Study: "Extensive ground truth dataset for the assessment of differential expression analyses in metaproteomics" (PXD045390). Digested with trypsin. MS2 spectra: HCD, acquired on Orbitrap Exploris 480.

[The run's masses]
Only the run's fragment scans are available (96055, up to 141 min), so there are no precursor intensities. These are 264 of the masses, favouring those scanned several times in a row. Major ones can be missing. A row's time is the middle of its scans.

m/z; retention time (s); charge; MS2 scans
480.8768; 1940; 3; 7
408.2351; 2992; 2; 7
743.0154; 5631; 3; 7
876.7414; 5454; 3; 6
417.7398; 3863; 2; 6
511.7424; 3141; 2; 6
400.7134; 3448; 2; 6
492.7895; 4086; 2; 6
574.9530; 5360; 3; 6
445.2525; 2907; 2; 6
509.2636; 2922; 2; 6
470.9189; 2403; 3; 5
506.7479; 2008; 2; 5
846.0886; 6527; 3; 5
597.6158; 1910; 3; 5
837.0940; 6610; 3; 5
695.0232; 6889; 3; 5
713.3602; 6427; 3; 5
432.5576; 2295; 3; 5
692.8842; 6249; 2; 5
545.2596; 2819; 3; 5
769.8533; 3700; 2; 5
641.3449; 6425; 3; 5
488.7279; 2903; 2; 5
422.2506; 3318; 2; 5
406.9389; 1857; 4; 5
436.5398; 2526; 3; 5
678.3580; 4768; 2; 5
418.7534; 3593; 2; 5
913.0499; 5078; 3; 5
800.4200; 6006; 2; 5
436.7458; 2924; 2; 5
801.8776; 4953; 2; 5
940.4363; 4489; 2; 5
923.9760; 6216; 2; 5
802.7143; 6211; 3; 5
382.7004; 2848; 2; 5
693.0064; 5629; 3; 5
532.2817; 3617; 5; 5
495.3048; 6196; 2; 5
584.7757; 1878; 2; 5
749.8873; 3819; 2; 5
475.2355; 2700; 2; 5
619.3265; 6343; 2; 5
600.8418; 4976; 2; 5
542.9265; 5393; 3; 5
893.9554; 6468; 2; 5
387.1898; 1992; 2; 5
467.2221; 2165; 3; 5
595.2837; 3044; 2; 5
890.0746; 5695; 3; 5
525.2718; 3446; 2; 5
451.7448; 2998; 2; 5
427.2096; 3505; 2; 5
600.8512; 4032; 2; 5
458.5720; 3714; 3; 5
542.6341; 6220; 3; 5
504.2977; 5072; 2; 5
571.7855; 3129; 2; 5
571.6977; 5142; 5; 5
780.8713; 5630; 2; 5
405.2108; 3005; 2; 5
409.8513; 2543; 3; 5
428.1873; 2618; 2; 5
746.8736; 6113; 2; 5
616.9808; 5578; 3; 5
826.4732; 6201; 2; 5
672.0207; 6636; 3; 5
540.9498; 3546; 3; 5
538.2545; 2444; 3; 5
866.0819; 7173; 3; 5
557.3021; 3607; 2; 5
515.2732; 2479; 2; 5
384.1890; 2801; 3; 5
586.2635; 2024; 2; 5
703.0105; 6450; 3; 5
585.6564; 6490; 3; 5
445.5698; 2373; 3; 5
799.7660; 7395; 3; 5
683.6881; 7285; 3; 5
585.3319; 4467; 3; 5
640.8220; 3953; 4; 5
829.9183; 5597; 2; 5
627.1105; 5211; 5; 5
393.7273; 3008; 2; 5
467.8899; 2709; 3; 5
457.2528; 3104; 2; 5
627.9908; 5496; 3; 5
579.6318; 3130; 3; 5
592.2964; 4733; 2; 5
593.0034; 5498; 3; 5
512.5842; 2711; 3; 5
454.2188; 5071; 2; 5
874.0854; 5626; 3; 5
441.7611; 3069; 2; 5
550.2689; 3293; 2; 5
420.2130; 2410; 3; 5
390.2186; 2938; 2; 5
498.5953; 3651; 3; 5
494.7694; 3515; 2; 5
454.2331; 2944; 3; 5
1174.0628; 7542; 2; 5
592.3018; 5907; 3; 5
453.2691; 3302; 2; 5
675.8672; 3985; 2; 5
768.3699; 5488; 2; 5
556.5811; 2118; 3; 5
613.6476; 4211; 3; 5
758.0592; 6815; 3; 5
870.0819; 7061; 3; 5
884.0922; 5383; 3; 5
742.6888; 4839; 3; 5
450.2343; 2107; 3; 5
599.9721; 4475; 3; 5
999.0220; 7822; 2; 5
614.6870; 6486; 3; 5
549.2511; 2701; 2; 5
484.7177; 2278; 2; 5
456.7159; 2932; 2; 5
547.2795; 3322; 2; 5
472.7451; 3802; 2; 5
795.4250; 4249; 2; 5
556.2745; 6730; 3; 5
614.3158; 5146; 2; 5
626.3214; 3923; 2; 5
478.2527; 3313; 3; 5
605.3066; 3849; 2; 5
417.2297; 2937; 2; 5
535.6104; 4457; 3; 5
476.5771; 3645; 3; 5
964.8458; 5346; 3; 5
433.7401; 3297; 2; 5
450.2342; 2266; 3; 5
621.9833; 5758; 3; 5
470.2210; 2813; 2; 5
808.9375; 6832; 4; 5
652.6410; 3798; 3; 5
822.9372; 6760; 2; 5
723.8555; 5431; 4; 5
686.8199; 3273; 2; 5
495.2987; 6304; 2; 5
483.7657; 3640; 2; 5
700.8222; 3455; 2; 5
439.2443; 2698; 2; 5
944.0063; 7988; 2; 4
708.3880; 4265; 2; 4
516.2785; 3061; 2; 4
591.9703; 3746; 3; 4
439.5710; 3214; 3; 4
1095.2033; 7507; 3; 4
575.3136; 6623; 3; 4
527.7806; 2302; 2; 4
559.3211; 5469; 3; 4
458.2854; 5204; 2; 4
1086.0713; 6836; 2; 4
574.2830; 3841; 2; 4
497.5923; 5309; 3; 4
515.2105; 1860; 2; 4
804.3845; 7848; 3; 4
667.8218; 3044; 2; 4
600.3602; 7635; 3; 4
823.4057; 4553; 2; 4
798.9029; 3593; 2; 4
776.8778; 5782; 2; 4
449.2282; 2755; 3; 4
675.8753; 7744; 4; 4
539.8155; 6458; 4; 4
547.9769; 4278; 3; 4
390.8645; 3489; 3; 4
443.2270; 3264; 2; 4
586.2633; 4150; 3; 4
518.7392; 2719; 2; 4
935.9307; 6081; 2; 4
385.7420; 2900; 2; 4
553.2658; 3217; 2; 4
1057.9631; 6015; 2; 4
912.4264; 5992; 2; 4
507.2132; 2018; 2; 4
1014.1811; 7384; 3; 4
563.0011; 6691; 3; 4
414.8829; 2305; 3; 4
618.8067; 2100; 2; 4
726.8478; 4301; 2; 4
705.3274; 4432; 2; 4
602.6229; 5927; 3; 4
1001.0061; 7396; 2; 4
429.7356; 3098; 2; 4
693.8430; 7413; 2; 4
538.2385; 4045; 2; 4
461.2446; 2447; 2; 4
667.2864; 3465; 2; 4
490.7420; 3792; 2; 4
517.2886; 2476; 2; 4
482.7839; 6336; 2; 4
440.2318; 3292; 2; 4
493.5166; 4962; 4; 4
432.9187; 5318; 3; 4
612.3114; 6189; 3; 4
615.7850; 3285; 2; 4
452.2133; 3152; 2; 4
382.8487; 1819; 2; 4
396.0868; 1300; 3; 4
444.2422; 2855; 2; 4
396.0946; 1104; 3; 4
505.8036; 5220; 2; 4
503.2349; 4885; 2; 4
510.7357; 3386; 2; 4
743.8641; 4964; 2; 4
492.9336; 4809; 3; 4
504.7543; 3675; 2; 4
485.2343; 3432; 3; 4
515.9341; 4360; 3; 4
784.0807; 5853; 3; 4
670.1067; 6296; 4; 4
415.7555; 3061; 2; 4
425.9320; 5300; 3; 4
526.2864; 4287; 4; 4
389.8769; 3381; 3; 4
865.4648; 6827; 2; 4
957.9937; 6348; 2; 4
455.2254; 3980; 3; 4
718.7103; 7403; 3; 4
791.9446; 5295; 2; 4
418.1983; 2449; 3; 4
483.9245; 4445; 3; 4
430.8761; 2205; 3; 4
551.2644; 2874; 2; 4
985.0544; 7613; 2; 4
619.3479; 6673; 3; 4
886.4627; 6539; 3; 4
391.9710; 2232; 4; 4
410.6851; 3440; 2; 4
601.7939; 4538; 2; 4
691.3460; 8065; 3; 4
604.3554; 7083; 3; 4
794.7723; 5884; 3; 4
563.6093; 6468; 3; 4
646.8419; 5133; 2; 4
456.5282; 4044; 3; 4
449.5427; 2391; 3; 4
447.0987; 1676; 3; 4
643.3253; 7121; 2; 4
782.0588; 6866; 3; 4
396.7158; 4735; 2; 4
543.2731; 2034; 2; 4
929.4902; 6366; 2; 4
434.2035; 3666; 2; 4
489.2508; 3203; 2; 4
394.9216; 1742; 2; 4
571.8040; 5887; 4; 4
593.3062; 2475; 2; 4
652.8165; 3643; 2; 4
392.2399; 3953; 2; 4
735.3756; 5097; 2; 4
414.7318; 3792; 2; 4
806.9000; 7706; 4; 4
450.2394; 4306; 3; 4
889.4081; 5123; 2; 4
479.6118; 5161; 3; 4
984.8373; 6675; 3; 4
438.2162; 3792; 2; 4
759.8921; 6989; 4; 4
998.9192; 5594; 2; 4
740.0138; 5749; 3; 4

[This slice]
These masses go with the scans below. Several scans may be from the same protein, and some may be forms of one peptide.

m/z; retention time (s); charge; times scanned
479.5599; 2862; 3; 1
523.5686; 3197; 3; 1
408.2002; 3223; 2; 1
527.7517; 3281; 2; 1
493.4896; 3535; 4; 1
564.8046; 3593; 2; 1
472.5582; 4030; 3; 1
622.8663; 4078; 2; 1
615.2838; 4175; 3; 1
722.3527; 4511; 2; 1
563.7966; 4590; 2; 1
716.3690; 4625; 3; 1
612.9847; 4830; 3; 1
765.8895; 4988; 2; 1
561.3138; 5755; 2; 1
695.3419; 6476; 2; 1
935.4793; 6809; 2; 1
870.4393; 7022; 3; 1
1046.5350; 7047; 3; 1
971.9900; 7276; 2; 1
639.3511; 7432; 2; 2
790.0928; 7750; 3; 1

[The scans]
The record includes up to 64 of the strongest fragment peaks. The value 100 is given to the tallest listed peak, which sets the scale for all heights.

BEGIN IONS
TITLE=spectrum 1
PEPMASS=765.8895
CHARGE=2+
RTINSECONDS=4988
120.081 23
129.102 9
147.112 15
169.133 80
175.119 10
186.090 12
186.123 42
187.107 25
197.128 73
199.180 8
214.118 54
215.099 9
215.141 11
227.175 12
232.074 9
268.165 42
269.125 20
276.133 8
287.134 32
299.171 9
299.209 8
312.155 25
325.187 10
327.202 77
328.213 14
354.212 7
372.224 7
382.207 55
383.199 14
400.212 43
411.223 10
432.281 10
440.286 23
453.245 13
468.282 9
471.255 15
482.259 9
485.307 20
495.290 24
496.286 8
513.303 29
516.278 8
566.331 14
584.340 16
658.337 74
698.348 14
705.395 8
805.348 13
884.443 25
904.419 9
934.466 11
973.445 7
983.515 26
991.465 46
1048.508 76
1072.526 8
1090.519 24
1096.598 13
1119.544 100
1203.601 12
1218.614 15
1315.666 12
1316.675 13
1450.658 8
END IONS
Best hit: DVPVAGGGGDAAMTALK at M+1 (prob. 99%)
Peak annotations: y1-H2O+ (129.102), y1+ (147.112), a2+ (187.107), b2+ (215.099), int PVA (268.165), b3+ (312.155), int PVAG (325.187), int PVAGG (382.207), b4+ (411.223), y4+ (432.281), b5+ (482.259), y15++ (658.337), y7+ (705.395), y10+ (934.466), y12+ (1048.508), y13+ (1119.544), y14+ (1218.614), y15+ (1315.666), y15+ M+1 (1316.675)

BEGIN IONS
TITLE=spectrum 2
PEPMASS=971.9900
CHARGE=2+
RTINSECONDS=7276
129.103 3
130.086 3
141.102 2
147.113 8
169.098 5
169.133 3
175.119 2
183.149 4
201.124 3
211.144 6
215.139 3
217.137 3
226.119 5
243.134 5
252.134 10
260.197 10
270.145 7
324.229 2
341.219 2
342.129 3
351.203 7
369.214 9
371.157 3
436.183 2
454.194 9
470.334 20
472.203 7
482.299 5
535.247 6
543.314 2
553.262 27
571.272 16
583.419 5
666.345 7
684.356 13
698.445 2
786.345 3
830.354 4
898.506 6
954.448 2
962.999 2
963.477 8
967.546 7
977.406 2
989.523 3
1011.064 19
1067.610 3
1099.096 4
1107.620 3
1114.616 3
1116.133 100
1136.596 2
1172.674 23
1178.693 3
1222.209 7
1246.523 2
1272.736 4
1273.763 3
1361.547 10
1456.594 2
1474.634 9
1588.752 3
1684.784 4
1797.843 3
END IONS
Best hit: VSLALDC[Carbamidomethyl]GPGWMLPDAIK (prob. 55%) / EIDNLVVYYKERC[Carbamidomethyl]NK (prob. 20%)
The evidence is split between these peptides.
Peak annotations, assuming the first: y1-H2O+ (129.103), y1-NH3+ (130.086), y1+ (147.113), b2-H2O+ (169.098), y2+ (260.197), y5+ (543.314), prec-H2O++ (962.999), prec-NH3++ (963.477)
Likely also present: SDPATVIPLPQPVLLPVESSAERFPVR (3+, m/z 972.21): y1+ (175.119), b4+ (371.157), b5+ (472.203), b6+ (571.272), b7+ (684.356)

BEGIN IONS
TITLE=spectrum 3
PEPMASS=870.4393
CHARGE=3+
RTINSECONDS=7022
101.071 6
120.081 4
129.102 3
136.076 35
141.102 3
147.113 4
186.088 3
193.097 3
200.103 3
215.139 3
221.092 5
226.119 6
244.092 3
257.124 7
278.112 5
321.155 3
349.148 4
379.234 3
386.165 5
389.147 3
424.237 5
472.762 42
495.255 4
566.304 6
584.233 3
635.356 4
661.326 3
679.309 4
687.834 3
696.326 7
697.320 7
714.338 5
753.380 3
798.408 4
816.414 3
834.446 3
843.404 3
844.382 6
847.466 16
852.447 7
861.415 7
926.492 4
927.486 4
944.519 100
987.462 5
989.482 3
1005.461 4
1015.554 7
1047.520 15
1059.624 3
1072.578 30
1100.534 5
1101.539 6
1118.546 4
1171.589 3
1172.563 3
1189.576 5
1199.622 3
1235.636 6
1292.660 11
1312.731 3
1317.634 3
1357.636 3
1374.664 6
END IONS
Best hit: AANEGGTLFGSLAQGYGAPPAIANAYK (prob. 99%)
Peak annotations: imm(Q) (101.071), imm(F) (120.081), y1-H2O+ (129.102), imm(Y) (136.076), y1+ (147.113), int AN (186.088), int GY-CO (193.097), int AQ (200.103), int TL (215.139), int GY (221.092), int GAP (226.119), int NE (244.092), b3+ (257.124), int GYG (278.112), int QGY (349.148), int PPAI (379.234), b4+ (386.165), y8++ (424.237), y9++ (472.762), y4+ (495.255), b7-NH3+ (584.233), b8-H2O+ (696.326), b8-NH3+ (697.320), b8+ (714.338), b9-H2O+ (843.404), b9-NH3+ (844.382), y8+ (847.466), b9+ (861.415), y9-NH3+ (927.486), y9+ (944.519), b11+ (1005.461), y10+ (1015.554), y11+ (1072.578), b12-H2O+ (1100.534), b12-H2O+ M+1 (1101.539), b12+ (1118.546), b13-NH3+ (1172.563), b13+ (1189.576), y12+ (1235.636), y13+ (1292.660), b14+ (1317.634), b15-NH3+ (1357.636), b15+ (1374.664)

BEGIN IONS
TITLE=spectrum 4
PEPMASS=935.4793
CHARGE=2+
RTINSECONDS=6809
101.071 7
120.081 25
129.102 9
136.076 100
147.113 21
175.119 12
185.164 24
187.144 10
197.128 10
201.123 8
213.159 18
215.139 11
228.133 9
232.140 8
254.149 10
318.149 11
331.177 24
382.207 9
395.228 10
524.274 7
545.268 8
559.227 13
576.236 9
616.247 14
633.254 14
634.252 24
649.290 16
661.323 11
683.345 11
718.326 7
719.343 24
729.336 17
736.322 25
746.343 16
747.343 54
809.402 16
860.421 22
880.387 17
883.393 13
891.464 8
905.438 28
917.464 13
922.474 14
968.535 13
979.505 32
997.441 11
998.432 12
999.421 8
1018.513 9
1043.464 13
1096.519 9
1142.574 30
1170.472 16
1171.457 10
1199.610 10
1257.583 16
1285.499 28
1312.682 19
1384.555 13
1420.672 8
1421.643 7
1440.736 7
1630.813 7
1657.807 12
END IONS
Best hit: IVTDEGLYGLGEVEFTK (prob. 99%)
Peak annotations: imm(F) (120.081), y1-H2O+ (129.102), imm(Y) (136.076), y1+ (147.113), a2+ (185.164), b2+ (213.159), int GLG (228.133), y3+ (395.228), y4+ (524.274), y7+ (809.402), y8+ (922.474), y9+ (979.505), y10+ (1142.574), y12+ (1312.682), y15+ (1657.807)

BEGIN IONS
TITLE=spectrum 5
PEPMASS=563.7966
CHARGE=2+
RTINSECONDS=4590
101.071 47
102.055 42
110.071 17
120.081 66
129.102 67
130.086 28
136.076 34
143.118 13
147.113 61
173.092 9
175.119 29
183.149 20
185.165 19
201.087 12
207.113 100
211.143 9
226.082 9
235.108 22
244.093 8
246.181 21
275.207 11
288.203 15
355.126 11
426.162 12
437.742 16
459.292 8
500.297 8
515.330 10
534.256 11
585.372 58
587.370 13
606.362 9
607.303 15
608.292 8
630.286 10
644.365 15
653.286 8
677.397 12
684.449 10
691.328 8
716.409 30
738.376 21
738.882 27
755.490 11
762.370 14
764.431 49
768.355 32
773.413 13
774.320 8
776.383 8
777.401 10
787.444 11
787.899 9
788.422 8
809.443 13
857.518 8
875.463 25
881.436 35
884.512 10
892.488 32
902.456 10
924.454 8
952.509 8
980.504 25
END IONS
Best hit: SFQSAFNVVK (prob. 99%)
Peak annotations: imm(Q) (101.071), imm(F) (120.081), y1-H2O+ (129.102), y1-NH3+ (130.086), y1+ (147.113), a2+ (207.113), b2+ (235.108), y2+ (246.181), y8-H2O++ (437.742), y4+ (459.292), y5+ (606.362), y6+ (677.397), y7+ (764.431), y8-NH3+ (875.463), y8+ (892.488)

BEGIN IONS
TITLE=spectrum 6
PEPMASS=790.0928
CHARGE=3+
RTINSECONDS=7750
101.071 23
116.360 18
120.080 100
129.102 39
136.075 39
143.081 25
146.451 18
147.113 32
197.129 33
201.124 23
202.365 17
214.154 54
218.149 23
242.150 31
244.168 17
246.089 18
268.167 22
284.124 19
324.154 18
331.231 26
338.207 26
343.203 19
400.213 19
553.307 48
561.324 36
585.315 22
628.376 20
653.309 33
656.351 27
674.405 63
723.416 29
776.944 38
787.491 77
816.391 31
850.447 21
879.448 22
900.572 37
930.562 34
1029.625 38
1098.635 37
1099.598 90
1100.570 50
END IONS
Best hit: AAVETLAC[Carbamidomethyl]PPESLEILITEIAK (prob. 99%)
Peak annotations: y1-H2O+ (129.102), b2+ (143.081), y1+ (147.113), y2-NH3+ (201.124), a3+ (214.154), y2+ (218.149), b3+ (242.150), int PPE (324.154), y3+ (331.231), y5+ (561.324), b6+ (585.315), int PPESLE (653.309), b7+ (656.351), y6+ (674.405), y14++ (776.944), y7+ (787.491), b8+ (816.391), y8+ (900.572), y9+ (1029.625)

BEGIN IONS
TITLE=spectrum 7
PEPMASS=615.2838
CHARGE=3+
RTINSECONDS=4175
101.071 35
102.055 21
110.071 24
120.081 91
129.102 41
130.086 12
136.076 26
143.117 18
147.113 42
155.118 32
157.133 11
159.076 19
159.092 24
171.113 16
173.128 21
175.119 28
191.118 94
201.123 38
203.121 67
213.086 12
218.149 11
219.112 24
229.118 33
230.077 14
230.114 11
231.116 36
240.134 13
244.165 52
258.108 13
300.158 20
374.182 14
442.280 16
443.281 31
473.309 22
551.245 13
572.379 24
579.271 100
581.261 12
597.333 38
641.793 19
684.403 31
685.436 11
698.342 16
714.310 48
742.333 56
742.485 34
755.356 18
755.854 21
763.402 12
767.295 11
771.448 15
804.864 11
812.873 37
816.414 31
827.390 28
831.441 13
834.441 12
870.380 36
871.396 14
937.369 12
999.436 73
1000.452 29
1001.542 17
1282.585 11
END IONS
Best hit: AFNDLDEESLKSDTMK at M+1 (prob. 90%)
Peak annotations: imm(E) (102.055), imm(F) (120.081), y1-H2O+ (129.102), y1-NH3+ (130.086), y1+ (147.113), a2+ (191.118), b2+ (219.112), y5+ (581.261), y11++ (641.793), y12++ (698.342), y13++ (755.854), y14++ (812.873), y11+ (1282.585)

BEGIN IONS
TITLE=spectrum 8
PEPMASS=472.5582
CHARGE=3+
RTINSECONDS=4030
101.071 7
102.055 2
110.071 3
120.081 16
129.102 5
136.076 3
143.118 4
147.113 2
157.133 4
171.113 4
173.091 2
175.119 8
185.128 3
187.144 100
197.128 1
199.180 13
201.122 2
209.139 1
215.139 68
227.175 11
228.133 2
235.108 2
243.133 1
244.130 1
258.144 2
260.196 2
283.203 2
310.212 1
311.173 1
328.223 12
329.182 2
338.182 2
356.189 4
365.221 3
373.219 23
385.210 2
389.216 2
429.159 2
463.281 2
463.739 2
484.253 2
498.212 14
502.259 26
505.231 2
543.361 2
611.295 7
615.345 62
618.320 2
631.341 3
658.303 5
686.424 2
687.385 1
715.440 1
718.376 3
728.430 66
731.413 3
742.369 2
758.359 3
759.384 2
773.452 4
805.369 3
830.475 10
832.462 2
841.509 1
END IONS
Best hit: KTPDTDFLC[Carbamidomethyl]YR (prob. 90%)
Peak annotations: imm(F) (120.081), imm(Y) (136.076), y1+ (175.119), y2+ (338.182), y3+ (498.212), y4+ (611.295), b6+ (658.303), y5+ (758.359), b7+ (805.369)
Likely also present: IGSALLVDR (2+, m/z 472.28): b2+ (171.113), b3+ (258.144), b4+ (329.182), y3+ (389.216), y7+ (773.452), y8+ (830.475)

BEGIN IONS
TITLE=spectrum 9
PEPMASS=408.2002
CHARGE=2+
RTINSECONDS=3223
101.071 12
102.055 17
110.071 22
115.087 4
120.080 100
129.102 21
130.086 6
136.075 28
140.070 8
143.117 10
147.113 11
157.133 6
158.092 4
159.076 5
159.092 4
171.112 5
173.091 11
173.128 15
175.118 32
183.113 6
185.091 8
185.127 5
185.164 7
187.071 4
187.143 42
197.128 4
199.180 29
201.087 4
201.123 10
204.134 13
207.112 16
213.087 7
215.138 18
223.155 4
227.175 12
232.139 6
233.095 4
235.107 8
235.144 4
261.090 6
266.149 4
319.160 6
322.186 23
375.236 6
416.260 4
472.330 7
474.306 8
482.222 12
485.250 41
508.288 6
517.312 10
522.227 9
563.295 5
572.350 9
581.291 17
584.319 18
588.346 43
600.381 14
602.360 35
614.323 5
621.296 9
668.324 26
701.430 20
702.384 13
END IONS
Best hit: FSVYDGK (prob. 99%)
Peak annotations: imm(F) (120.080), y1-H2O+ (129.102), y1-NH3+ (130.086), imm(Y) (136.075), y1+ (147.113), y2+ (204.134), a2+ (207.112), b2+ (235.107), y3+ (319.160), y4+ (482.222), y5+ (581.291), y6+ (668.324)

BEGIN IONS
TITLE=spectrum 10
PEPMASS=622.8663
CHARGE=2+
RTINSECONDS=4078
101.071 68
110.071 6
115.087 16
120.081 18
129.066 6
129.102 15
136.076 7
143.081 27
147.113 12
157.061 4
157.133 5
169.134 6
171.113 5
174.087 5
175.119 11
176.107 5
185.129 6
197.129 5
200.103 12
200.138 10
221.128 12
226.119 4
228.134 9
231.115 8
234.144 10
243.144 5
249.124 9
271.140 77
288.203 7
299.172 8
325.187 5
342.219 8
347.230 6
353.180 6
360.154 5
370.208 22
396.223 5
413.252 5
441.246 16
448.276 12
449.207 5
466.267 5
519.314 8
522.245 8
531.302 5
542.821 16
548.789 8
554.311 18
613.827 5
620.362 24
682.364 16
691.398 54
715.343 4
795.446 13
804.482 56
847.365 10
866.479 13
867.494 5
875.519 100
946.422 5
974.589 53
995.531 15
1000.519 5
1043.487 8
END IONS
Best hit: AAQVALATATLSK (prob. 99%)
Peak annotations: imm(Q) (101.071), a2+ (115.087), y1-H2O+ (129.102), b2+ (143.081), y1+ (147.113), int AL-CO (157.133), int VA (171.113), int AL (185.129), int AQ (200.103), int QV-CO (200.138), int QV (228.134), y2+ (234.144), a3+ (243.144), b3+ (271.140), int AQV (299.172), y3+ (347.230), b4-NH3+ (353.180), b4+ (370.208), a5+ (413.252), b5+ (441.246), y4+ (448.276), y5+ (519.314), y11-H2O++ (542.821), y6+ (620.362), y7+ (691.398), y8+ (804.482), y9+ (875.519), y10+ (974.589)

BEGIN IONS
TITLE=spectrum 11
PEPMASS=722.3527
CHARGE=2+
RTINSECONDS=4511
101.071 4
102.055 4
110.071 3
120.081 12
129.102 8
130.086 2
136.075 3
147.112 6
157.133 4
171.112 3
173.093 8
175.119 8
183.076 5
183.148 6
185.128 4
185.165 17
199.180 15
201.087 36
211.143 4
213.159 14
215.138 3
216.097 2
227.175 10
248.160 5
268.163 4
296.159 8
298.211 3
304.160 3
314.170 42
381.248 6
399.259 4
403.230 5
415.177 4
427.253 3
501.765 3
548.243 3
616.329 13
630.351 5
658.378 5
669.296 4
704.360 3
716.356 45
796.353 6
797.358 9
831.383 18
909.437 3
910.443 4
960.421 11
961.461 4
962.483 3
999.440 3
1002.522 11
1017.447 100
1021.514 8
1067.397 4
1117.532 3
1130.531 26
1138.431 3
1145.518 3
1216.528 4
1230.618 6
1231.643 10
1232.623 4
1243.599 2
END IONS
Best hit: EALIGEDPTDVER (prob. 99%)
Peak annotations: a1+ (102.055), int AL-CO (157.133), int IG (171.112), a2+ (173.093), y1+ (175.119), b2-H2O+ (183.076), int AL (185.128), int LI-CO (199.180), b2+ (201.087), int LI (227.175), b3-H2O+ (296.159), int ALI (298.211), y2+ (304.160), b3+ (314.170), a4+ (399.259), y3+ (403.230), b4+ (427.253), y6+ (716.356), y7+ (831.383), y8+ (960.421), y9-H2O+ (999.440), y9+ (1017.447), y10+ (1130.531)

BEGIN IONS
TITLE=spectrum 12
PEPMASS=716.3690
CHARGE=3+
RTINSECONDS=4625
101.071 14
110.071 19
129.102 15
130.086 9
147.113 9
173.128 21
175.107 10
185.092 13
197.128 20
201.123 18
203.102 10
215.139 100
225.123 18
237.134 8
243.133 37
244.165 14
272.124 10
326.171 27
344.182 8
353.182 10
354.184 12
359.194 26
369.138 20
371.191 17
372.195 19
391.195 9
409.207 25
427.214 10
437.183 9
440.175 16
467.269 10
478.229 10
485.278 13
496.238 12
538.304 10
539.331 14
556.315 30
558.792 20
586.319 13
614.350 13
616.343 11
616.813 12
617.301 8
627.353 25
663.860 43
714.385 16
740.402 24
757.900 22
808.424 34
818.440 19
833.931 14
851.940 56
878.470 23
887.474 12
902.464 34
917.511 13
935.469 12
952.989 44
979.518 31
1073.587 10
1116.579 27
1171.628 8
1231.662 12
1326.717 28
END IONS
Best hit: ELTTSTSTPIHTGEQIYLR (prob. 99%)
Peak annotations: imm(Q) (101.071), imm(H) (110.071), int TT-CO (175.107), int TT-H2O (185.092), int TT (203.102), a2+ (215.139), b2-H2O+ (225.123), b2+ (243.133), b3-H2O+ (326.171), b3+ (344.182), int EQI-H2O (353.182), int EQI (371.191), b4-H2O+ (427.214), y9++ (558.792), y11++ (663.860), y12++ (714.385), y13++ (757.900), y14++ (808.424), y15++ (851.940), y7+ (878.470), y16++ (902.464), y17++ (952.989), y8+ (979.518), y9+ (1116.579), y11+ (1326.717)

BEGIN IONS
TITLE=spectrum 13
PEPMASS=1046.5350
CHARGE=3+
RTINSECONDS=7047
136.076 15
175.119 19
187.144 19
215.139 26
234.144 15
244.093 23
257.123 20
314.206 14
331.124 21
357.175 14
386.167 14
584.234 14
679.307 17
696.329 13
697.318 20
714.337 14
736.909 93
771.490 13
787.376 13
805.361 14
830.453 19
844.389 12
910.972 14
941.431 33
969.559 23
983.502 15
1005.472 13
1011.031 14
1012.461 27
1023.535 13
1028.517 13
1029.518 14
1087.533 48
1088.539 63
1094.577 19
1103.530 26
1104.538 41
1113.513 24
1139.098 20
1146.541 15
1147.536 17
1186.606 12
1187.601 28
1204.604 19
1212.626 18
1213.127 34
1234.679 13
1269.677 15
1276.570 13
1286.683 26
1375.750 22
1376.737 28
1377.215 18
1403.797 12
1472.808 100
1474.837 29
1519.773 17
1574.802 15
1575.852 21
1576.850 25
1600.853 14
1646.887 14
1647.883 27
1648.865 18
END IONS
Relative to scan 3, this peptide measures about 528.29 Da heavier. Recurring here: that scan's b3+, b4+, b8+ and b11+. Moved by the same mass, divided by the ion's charge: scan 3's y4+ to 1023.535 (y9+ here), y8+ to 1375.750 (y13+ here), y9+ to 1472.808 (y14+ here), y9++ to 736.909 (y14++ here), y11+ to 1600.853 (y16+ here).
Best hit: AANEGGTLFGSLAQGYGAPPAIANAYKDVVSK (prob. 90%)
Peak annotations: imm(Y) (136.076), y2+ (234.144), int EGG (244.093), b3+ (257.123), b4+ (386.167), b7-NH3+ (584.234), b8-H2O+ (696.329), b8-NH3+ (697.318), b8+ (714.337), y14++ (736.909), b9-NH3+ (844.389), y18++ (910.972), b11+ (1005.472), y9+ (1023.535), y10+ (1094.577), y23++ (1139.098), y24++ (1212.626), y24++ M+1 (1213.127), y13+ (1375.750), y28++ (1376.737), y14+ (1472.808), y16+ (1600.853)

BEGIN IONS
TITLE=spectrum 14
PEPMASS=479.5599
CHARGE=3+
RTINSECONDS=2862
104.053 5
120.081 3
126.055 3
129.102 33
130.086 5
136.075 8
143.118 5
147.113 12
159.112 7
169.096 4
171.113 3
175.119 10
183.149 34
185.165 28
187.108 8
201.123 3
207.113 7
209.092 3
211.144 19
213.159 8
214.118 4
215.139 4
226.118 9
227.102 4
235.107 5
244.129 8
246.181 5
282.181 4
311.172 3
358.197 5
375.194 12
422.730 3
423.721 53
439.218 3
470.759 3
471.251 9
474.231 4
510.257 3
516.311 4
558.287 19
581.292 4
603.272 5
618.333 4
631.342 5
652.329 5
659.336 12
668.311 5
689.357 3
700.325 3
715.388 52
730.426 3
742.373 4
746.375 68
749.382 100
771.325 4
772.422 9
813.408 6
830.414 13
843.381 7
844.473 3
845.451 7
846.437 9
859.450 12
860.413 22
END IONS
Best hit: TGDRPEDYAADVK (prob. 90%)
Peak annotations: y1-H2O+ (129.102), y1-NH3+ (130.086), imm(Y) (136.075), y1+ (147.113), y2+ (246.181), y12++ (668.311), b7+ (771.325)
Likely also present: LPPAAAYEK (2+, m/z 480.26): b2+ (211.144), y3+ (439.218), y4+ (510.257), y5+ (581.292), y6+ (652.329), y7+ (749.382), y8+ (846.437)

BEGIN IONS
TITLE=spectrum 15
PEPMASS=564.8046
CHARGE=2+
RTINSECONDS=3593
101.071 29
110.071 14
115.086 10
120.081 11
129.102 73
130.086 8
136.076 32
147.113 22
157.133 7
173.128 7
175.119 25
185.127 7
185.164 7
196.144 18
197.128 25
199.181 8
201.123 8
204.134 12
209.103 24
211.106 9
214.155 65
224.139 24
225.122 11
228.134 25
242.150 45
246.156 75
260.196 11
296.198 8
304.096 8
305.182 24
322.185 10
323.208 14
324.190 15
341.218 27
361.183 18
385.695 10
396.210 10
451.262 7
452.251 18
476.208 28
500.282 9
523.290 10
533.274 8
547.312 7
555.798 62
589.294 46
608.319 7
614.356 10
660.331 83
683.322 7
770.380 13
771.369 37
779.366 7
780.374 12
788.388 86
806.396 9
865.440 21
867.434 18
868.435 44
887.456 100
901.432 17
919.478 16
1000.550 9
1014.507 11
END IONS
Best hit: QLVQAIDDAR (prob. 99%)
Peak annotations: a1+ (101.071), int AI-CO (157.133), y1+ (175.119), int AI (185.127), a2+ (214.155), b2-H2O+ (224.139), b2-NH3+ (225.122), int VQ (228.134), b2+ (242.150), y2+ (246.156), b3-H2O+ (323.208), b3-NH3+ (324.190), b3+ (341.218), y3+ (361.183), y7-H2O++ (385.695), b4-H2O+ (451.262), b4-NH3+ (452.251), y4+ (476.208), b5-NH3+ (523.290), prec-H2O++ (555.798), y5+ (589.294), y6+ (660.331), y7-H2O+ (770.380), y7-NH3+ (771.369), y7+ (788.388), b8-H2O+ (865.440), y8+ (887.456), y9+ (1000.550)

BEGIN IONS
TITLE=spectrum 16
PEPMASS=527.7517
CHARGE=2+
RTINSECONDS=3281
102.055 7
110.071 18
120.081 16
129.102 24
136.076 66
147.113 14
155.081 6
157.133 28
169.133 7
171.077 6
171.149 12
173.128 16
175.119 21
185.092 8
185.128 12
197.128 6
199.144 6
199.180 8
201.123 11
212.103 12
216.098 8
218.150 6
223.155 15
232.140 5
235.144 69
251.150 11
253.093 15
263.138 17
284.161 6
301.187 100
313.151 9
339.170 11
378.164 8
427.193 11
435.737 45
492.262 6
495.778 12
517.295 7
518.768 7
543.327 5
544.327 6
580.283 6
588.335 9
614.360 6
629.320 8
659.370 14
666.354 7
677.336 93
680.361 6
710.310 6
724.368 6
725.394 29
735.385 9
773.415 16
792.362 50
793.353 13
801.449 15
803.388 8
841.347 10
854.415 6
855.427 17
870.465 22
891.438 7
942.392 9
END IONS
Best hit: YVDPNFSGR (prob. 99%)
Peak annotations: imm(F) (120.081), imm(Y) (136.076), y1+ (175.119), y2+ (232.140), a2+ (235.144), b2+ (263.138), y6++ (339.170), b3+ (378.164), y5+ (580.283), y6+ (677.336), y7+ (792.362), y8+ (891.438)
Likely also present: ALPNAAAEVAK (2+, m/z 527.80): y1+ (147.113), b2+ (185.128), y2+ (218.150), y5+ (517.295), y6+ (588.335), y7+ (659.370), y8+ (773.415), y9+ (870.465)

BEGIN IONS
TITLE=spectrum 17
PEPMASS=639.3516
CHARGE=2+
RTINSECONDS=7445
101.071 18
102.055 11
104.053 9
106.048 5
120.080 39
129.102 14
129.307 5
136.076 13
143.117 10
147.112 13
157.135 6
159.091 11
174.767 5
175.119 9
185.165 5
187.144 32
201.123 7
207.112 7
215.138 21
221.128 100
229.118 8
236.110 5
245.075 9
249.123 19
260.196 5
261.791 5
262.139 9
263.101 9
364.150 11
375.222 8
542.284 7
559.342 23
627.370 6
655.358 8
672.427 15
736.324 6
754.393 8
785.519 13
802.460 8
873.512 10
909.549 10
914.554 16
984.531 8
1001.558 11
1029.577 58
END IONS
Best hit: TFDELIALLDK (prob. 99%)
Peak annotations: imm(E) (102.055), imm(F) (120.080), y1-H2O+ (129.102), y1+ (147.112), int LD-CO (201.123), a2+ (221.128), int LD (229.118), int DE (245.075), b2+ (249.123), y2+ (262.139), int FD (263.101), b3+ (364.150), y3+ (375.222), y5+ (559.342), y6+ (672.427), y7+ (785.519), y8+ (914.554), y9+ (1029.577)

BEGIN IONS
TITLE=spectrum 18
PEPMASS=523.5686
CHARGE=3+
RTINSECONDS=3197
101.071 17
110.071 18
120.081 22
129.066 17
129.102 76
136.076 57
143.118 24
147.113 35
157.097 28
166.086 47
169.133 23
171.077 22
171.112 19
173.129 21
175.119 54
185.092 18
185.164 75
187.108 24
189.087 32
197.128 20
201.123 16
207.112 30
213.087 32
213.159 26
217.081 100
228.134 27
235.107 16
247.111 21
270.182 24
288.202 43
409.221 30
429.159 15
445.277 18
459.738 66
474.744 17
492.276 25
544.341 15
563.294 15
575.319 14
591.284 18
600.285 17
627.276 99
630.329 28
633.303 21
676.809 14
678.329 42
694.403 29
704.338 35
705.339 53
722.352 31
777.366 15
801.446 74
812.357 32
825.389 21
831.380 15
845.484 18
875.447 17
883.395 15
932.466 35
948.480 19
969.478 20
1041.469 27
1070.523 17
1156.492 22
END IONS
Best hit: TDVPDTDFDAC[Carbamidomethyl]GKK (prob. 99%)
Peak annotations: imm(F) (120.081), y1-H2O+ (129.102), y1+ (147.113), a2+ (189.087), b2+ (217.081), int PDTD (429.159), y5+ (563.294), y11++ (627.276), y12++ (676.809), y6+ (678.329), y7+ (825.389), y9+ (1041.469), y10+ (1156.492)
Likely also present: VM[Oxidation]EQVGAGIK (2+, m/z 524.28): b2+ (247.111), y5+ (445.277), y6+ (544.341), y8+ (801.446), y9+ (948.480)

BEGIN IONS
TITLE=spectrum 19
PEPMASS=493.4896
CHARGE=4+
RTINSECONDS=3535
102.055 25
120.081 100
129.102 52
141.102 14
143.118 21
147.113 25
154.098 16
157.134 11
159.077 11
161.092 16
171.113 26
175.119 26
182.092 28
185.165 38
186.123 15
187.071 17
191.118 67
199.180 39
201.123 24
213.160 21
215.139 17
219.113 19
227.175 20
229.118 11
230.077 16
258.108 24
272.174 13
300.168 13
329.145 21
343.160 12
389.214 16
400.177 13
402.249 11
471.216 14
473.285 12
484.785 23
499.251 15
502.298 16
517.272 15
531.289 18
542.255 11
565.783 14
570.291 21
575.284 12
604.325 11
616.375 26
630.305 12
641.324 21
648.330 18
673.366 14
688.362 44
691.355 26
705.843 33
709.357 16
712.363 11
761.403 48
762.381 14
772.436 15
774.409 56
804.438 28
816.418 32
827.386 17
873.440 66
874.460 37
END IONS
Best hit: AFNDLDEESLKSDTMKK (prob. 90%)
Peak annotations: imm(E) (102.055), imm(F) (120.081), y1-H2O+ (129.102), y1+ (147.113), a2+ (191.118), b2+ (219.113), int NDL (343.160), y11++ (648.330), y12++ (705.843), y6+ (709.357), y13++ (762.381)

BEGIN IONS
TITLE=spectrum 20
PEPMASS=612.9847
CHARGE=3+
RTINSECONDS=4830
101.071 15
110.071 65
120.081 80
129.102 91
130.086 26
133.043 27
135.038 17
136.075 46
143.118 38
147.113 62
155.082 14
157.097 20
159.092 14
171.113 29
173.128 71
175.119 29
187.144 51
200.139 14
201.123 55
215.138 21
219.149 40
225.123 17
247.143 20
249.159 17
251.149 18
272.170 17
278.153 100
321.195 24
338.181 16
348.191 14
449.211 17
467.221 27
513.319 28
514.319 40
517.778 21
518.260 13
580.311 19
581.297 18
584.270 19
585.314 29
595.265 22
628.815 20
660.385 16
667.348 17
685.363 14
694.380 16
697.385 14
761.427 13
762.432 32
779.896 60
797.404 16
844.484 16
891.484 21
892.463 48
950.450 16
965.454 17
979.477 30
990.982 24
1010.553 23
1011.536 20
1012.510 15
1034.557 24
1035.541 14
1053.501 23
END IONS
Best hit: no confident match

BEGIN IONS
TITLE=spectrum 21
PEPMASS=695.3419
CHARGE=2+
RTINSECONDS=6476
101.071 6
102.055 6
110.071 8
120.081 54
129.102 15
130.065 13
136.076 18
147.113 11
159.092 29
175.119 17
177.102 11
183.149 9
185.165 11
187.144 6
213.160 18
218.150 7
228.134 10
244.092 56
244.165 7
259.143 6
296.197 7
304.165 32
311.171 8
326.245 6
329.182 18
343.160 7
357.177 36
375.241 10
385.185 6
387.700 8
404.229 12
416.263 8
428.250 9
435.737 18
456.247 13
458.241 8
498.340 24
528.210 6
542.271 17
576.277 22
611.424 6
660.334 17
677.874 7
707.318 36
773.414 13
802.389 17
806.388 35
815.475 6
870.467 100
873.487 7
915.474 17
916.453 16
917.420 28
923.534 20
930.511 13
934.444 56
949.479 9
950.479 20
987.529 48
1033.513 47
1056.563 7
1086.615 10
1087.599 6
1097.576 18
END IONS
Best hit: GDALVQVMGDWAK (prob. 99%)
Peak annotations: imm(Q) (101.071), y1-H2O+ (129.102), y1+ (147.113), imm(W) (159.092), y2+ (218.150), b3+ (244.092), a4+ (329.182), b4+ (357.177), y3+ (404.229), a5+ (428.250), b5+ (456.247), int VQVM (458.241), y5+ (576.277), y6+ (707.318), y7+ (806.388), y8-NH3+ (917.420), y8+ (934.444), y9+ (1033.513)
Likely also present: LHYQPYLLSVPLEDQIR (3+, m/z 695.37): y1+ (175.119), y3+ (416.263), b4+ (542.271), y5+ (660.334), y6+ (773.414), b6+ (802.389), y7+ (870.467), b7+ (915.474), y9+ (1056.563)

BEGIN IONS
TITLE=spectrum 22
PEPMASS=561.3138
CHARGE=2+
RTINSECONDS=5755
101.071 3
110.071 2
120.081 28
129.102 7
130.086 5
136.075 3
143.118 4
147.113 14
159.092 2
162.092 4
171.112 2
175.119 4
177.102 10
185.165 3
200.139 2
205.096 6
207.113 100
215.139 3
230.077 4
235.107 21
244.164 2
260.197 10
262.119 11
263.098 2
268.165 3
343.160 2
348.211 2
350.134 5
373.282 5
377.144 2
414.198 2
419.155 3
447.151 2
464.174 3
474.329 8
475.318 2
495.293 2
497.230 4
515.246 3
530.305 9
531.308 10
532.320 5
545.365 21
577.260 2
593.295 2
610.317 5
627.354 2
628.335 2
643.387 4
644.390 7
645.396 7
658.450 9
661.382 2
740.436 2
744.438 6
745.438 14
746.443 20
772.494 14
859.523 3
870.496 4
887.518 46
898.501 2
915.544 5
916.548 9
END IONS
Best hit: SFDNLATIIK (prob. 99%)
Peak annotations: imm(F) (120.081), y1-H2O+ (129.102), y1-NH3+ (130.086), y1+ (147.113), a2+ (207.113), int TI (215.139), int DN (230.077), b2+ (235.107), y2+ (260.197), int DNL (343.160), b3+ (350.134), y3+ (373.282), int FDN (377.144), int DNLA (414.198), b4-NH3+ (447.151), b4+ (464.174), y4+ (474.329), y5+ (545.365), b5+ (577.260), y6+ (658.450), y7+ (772.494), y8-NH3+ (870.496), y8+ (887.518)
Likely also present: GFGLTLGNALR (2+, m/z 559.82): y1+ (175.119), b2+ (205.096), b3+ (262.119), y5+ (530.305), y6+ (643.387), y7+ (744.438)

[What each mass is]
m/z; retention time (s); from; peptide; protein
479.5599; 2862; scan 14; TGDRPEDYAADVK; Madelate racemase/muconate lactonising family protein (Q1MCH5)
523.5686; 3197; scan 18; TDVPDTDFDAC[Carbamidomethyl]GKK; Probable sugar-binding periplasmic protein (Q1MI91)
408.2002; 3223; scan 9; FSVYDGK; Probable sugar-binding periplasmic protein (Q1MI91)
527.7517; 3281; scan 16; YVDPNFSGR; Probable sugar-binding periplasmic protein (Q1MI91)
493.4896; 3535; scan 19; AFNDLDEESLKSDTMKK; Probable sugar-binding periplasmic protein (Q1MI91)
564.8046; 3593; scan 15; QLVQAIDDAR; Probable sugar-binding periplasmic protein (Q1MI91)
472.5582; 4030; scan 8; KTPDTDFLC[Carbamidomethyl]YR; Probable sugar-binding periplasmic protein (Q1MI91)
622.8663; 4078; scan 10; AAQVALATATLSK; Probable sugar-binding periplasmic protein (Q1MI91)
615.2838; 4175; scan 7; AFNDLDEESLKSDTMK at M+1; Probable sugar-binding periplasmic protein (Q1MI91)
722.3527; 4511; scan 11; EALIGEDPTDVER; Madelate racemase/muconate lactonising family protein (Q1MCH5)
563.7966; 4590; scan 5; SFQSAFNVVK; Probable sugar-binding periplasmic protein (Q1MI91)
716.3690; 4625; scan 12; ELTTSTSTPIHTGEQIYLR; Madelate racemase/muconate lactonising family protein (Q1MCH5)
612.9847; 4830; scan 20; unknown; -
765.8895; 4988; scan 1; DVPVAGGGGDAAMTALK at M+1; Probable sugar-binding periplasmic protein (Q1MI91)
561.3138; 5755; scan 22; SFDNLATIIK; Probable sugar-binding periplasmic protein (Q1MI91)
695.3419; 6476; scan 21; GDALVQVMGDWAK; Probable sugar-binding periplasmic protein (Q1MI91)
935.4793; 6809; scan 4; IVTDEGLYGLGEVEFTK; Madelate racemase/muconate lactonising family protein (Q1MCH5)
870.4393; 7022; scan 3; AANEGGTLFGSLAQGYGAPPAIANAYK; Probable sugar-binding periplasmic protein (Q1MI91)
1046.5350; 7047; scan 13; AANEGGTLFGSLAQGYGAPPAIANAYKDVVSK; Probable sugar-binding periplasmic protein (Q1MI91)
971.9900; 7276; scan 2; VSLALDC[Carbamidomethyl]GPGWMLPDAIK (uncertain); Madelate racemase/muconate lactonising family protein (Q1MCH5), if the peptide is right
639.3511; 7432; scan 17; TFDELIALLDK; Probable sugar-binding periplasmic protein (Q1MI91)
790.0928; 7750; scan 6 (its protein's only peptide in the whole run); AAVETLAC[Carbamidomethyl]PPESLEILITEIAK; Tautomerase (Q1M5F8) (rests on one peptide)

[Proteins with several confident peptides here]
- Scans 1, 3, 5, 7, 8, 9, 10, 13, 15, 16, 17, 18, 19, 21 and 22: 15 peptides of Probable sugar-binding periplasmic protein (RL1824, Q1MI91, Rhizobium johnstonii). These scans cover residues 61-77, 128-134, 165-175, 213-248, 260-272, 280-290, 316-338, 345-358, 365-396 and 411-420 of its 420 residues.
- Scans 4, 11, 12 and 14: 4 peptides of Madelate racemase/muconate lactonising family protein (RL3866, Q1MCH5, Rhizobium johnstonii). These scans cover residues 19-35, 47-59, 120-132 and 253-271 of its 399 residues. Scan 2 may belong here too.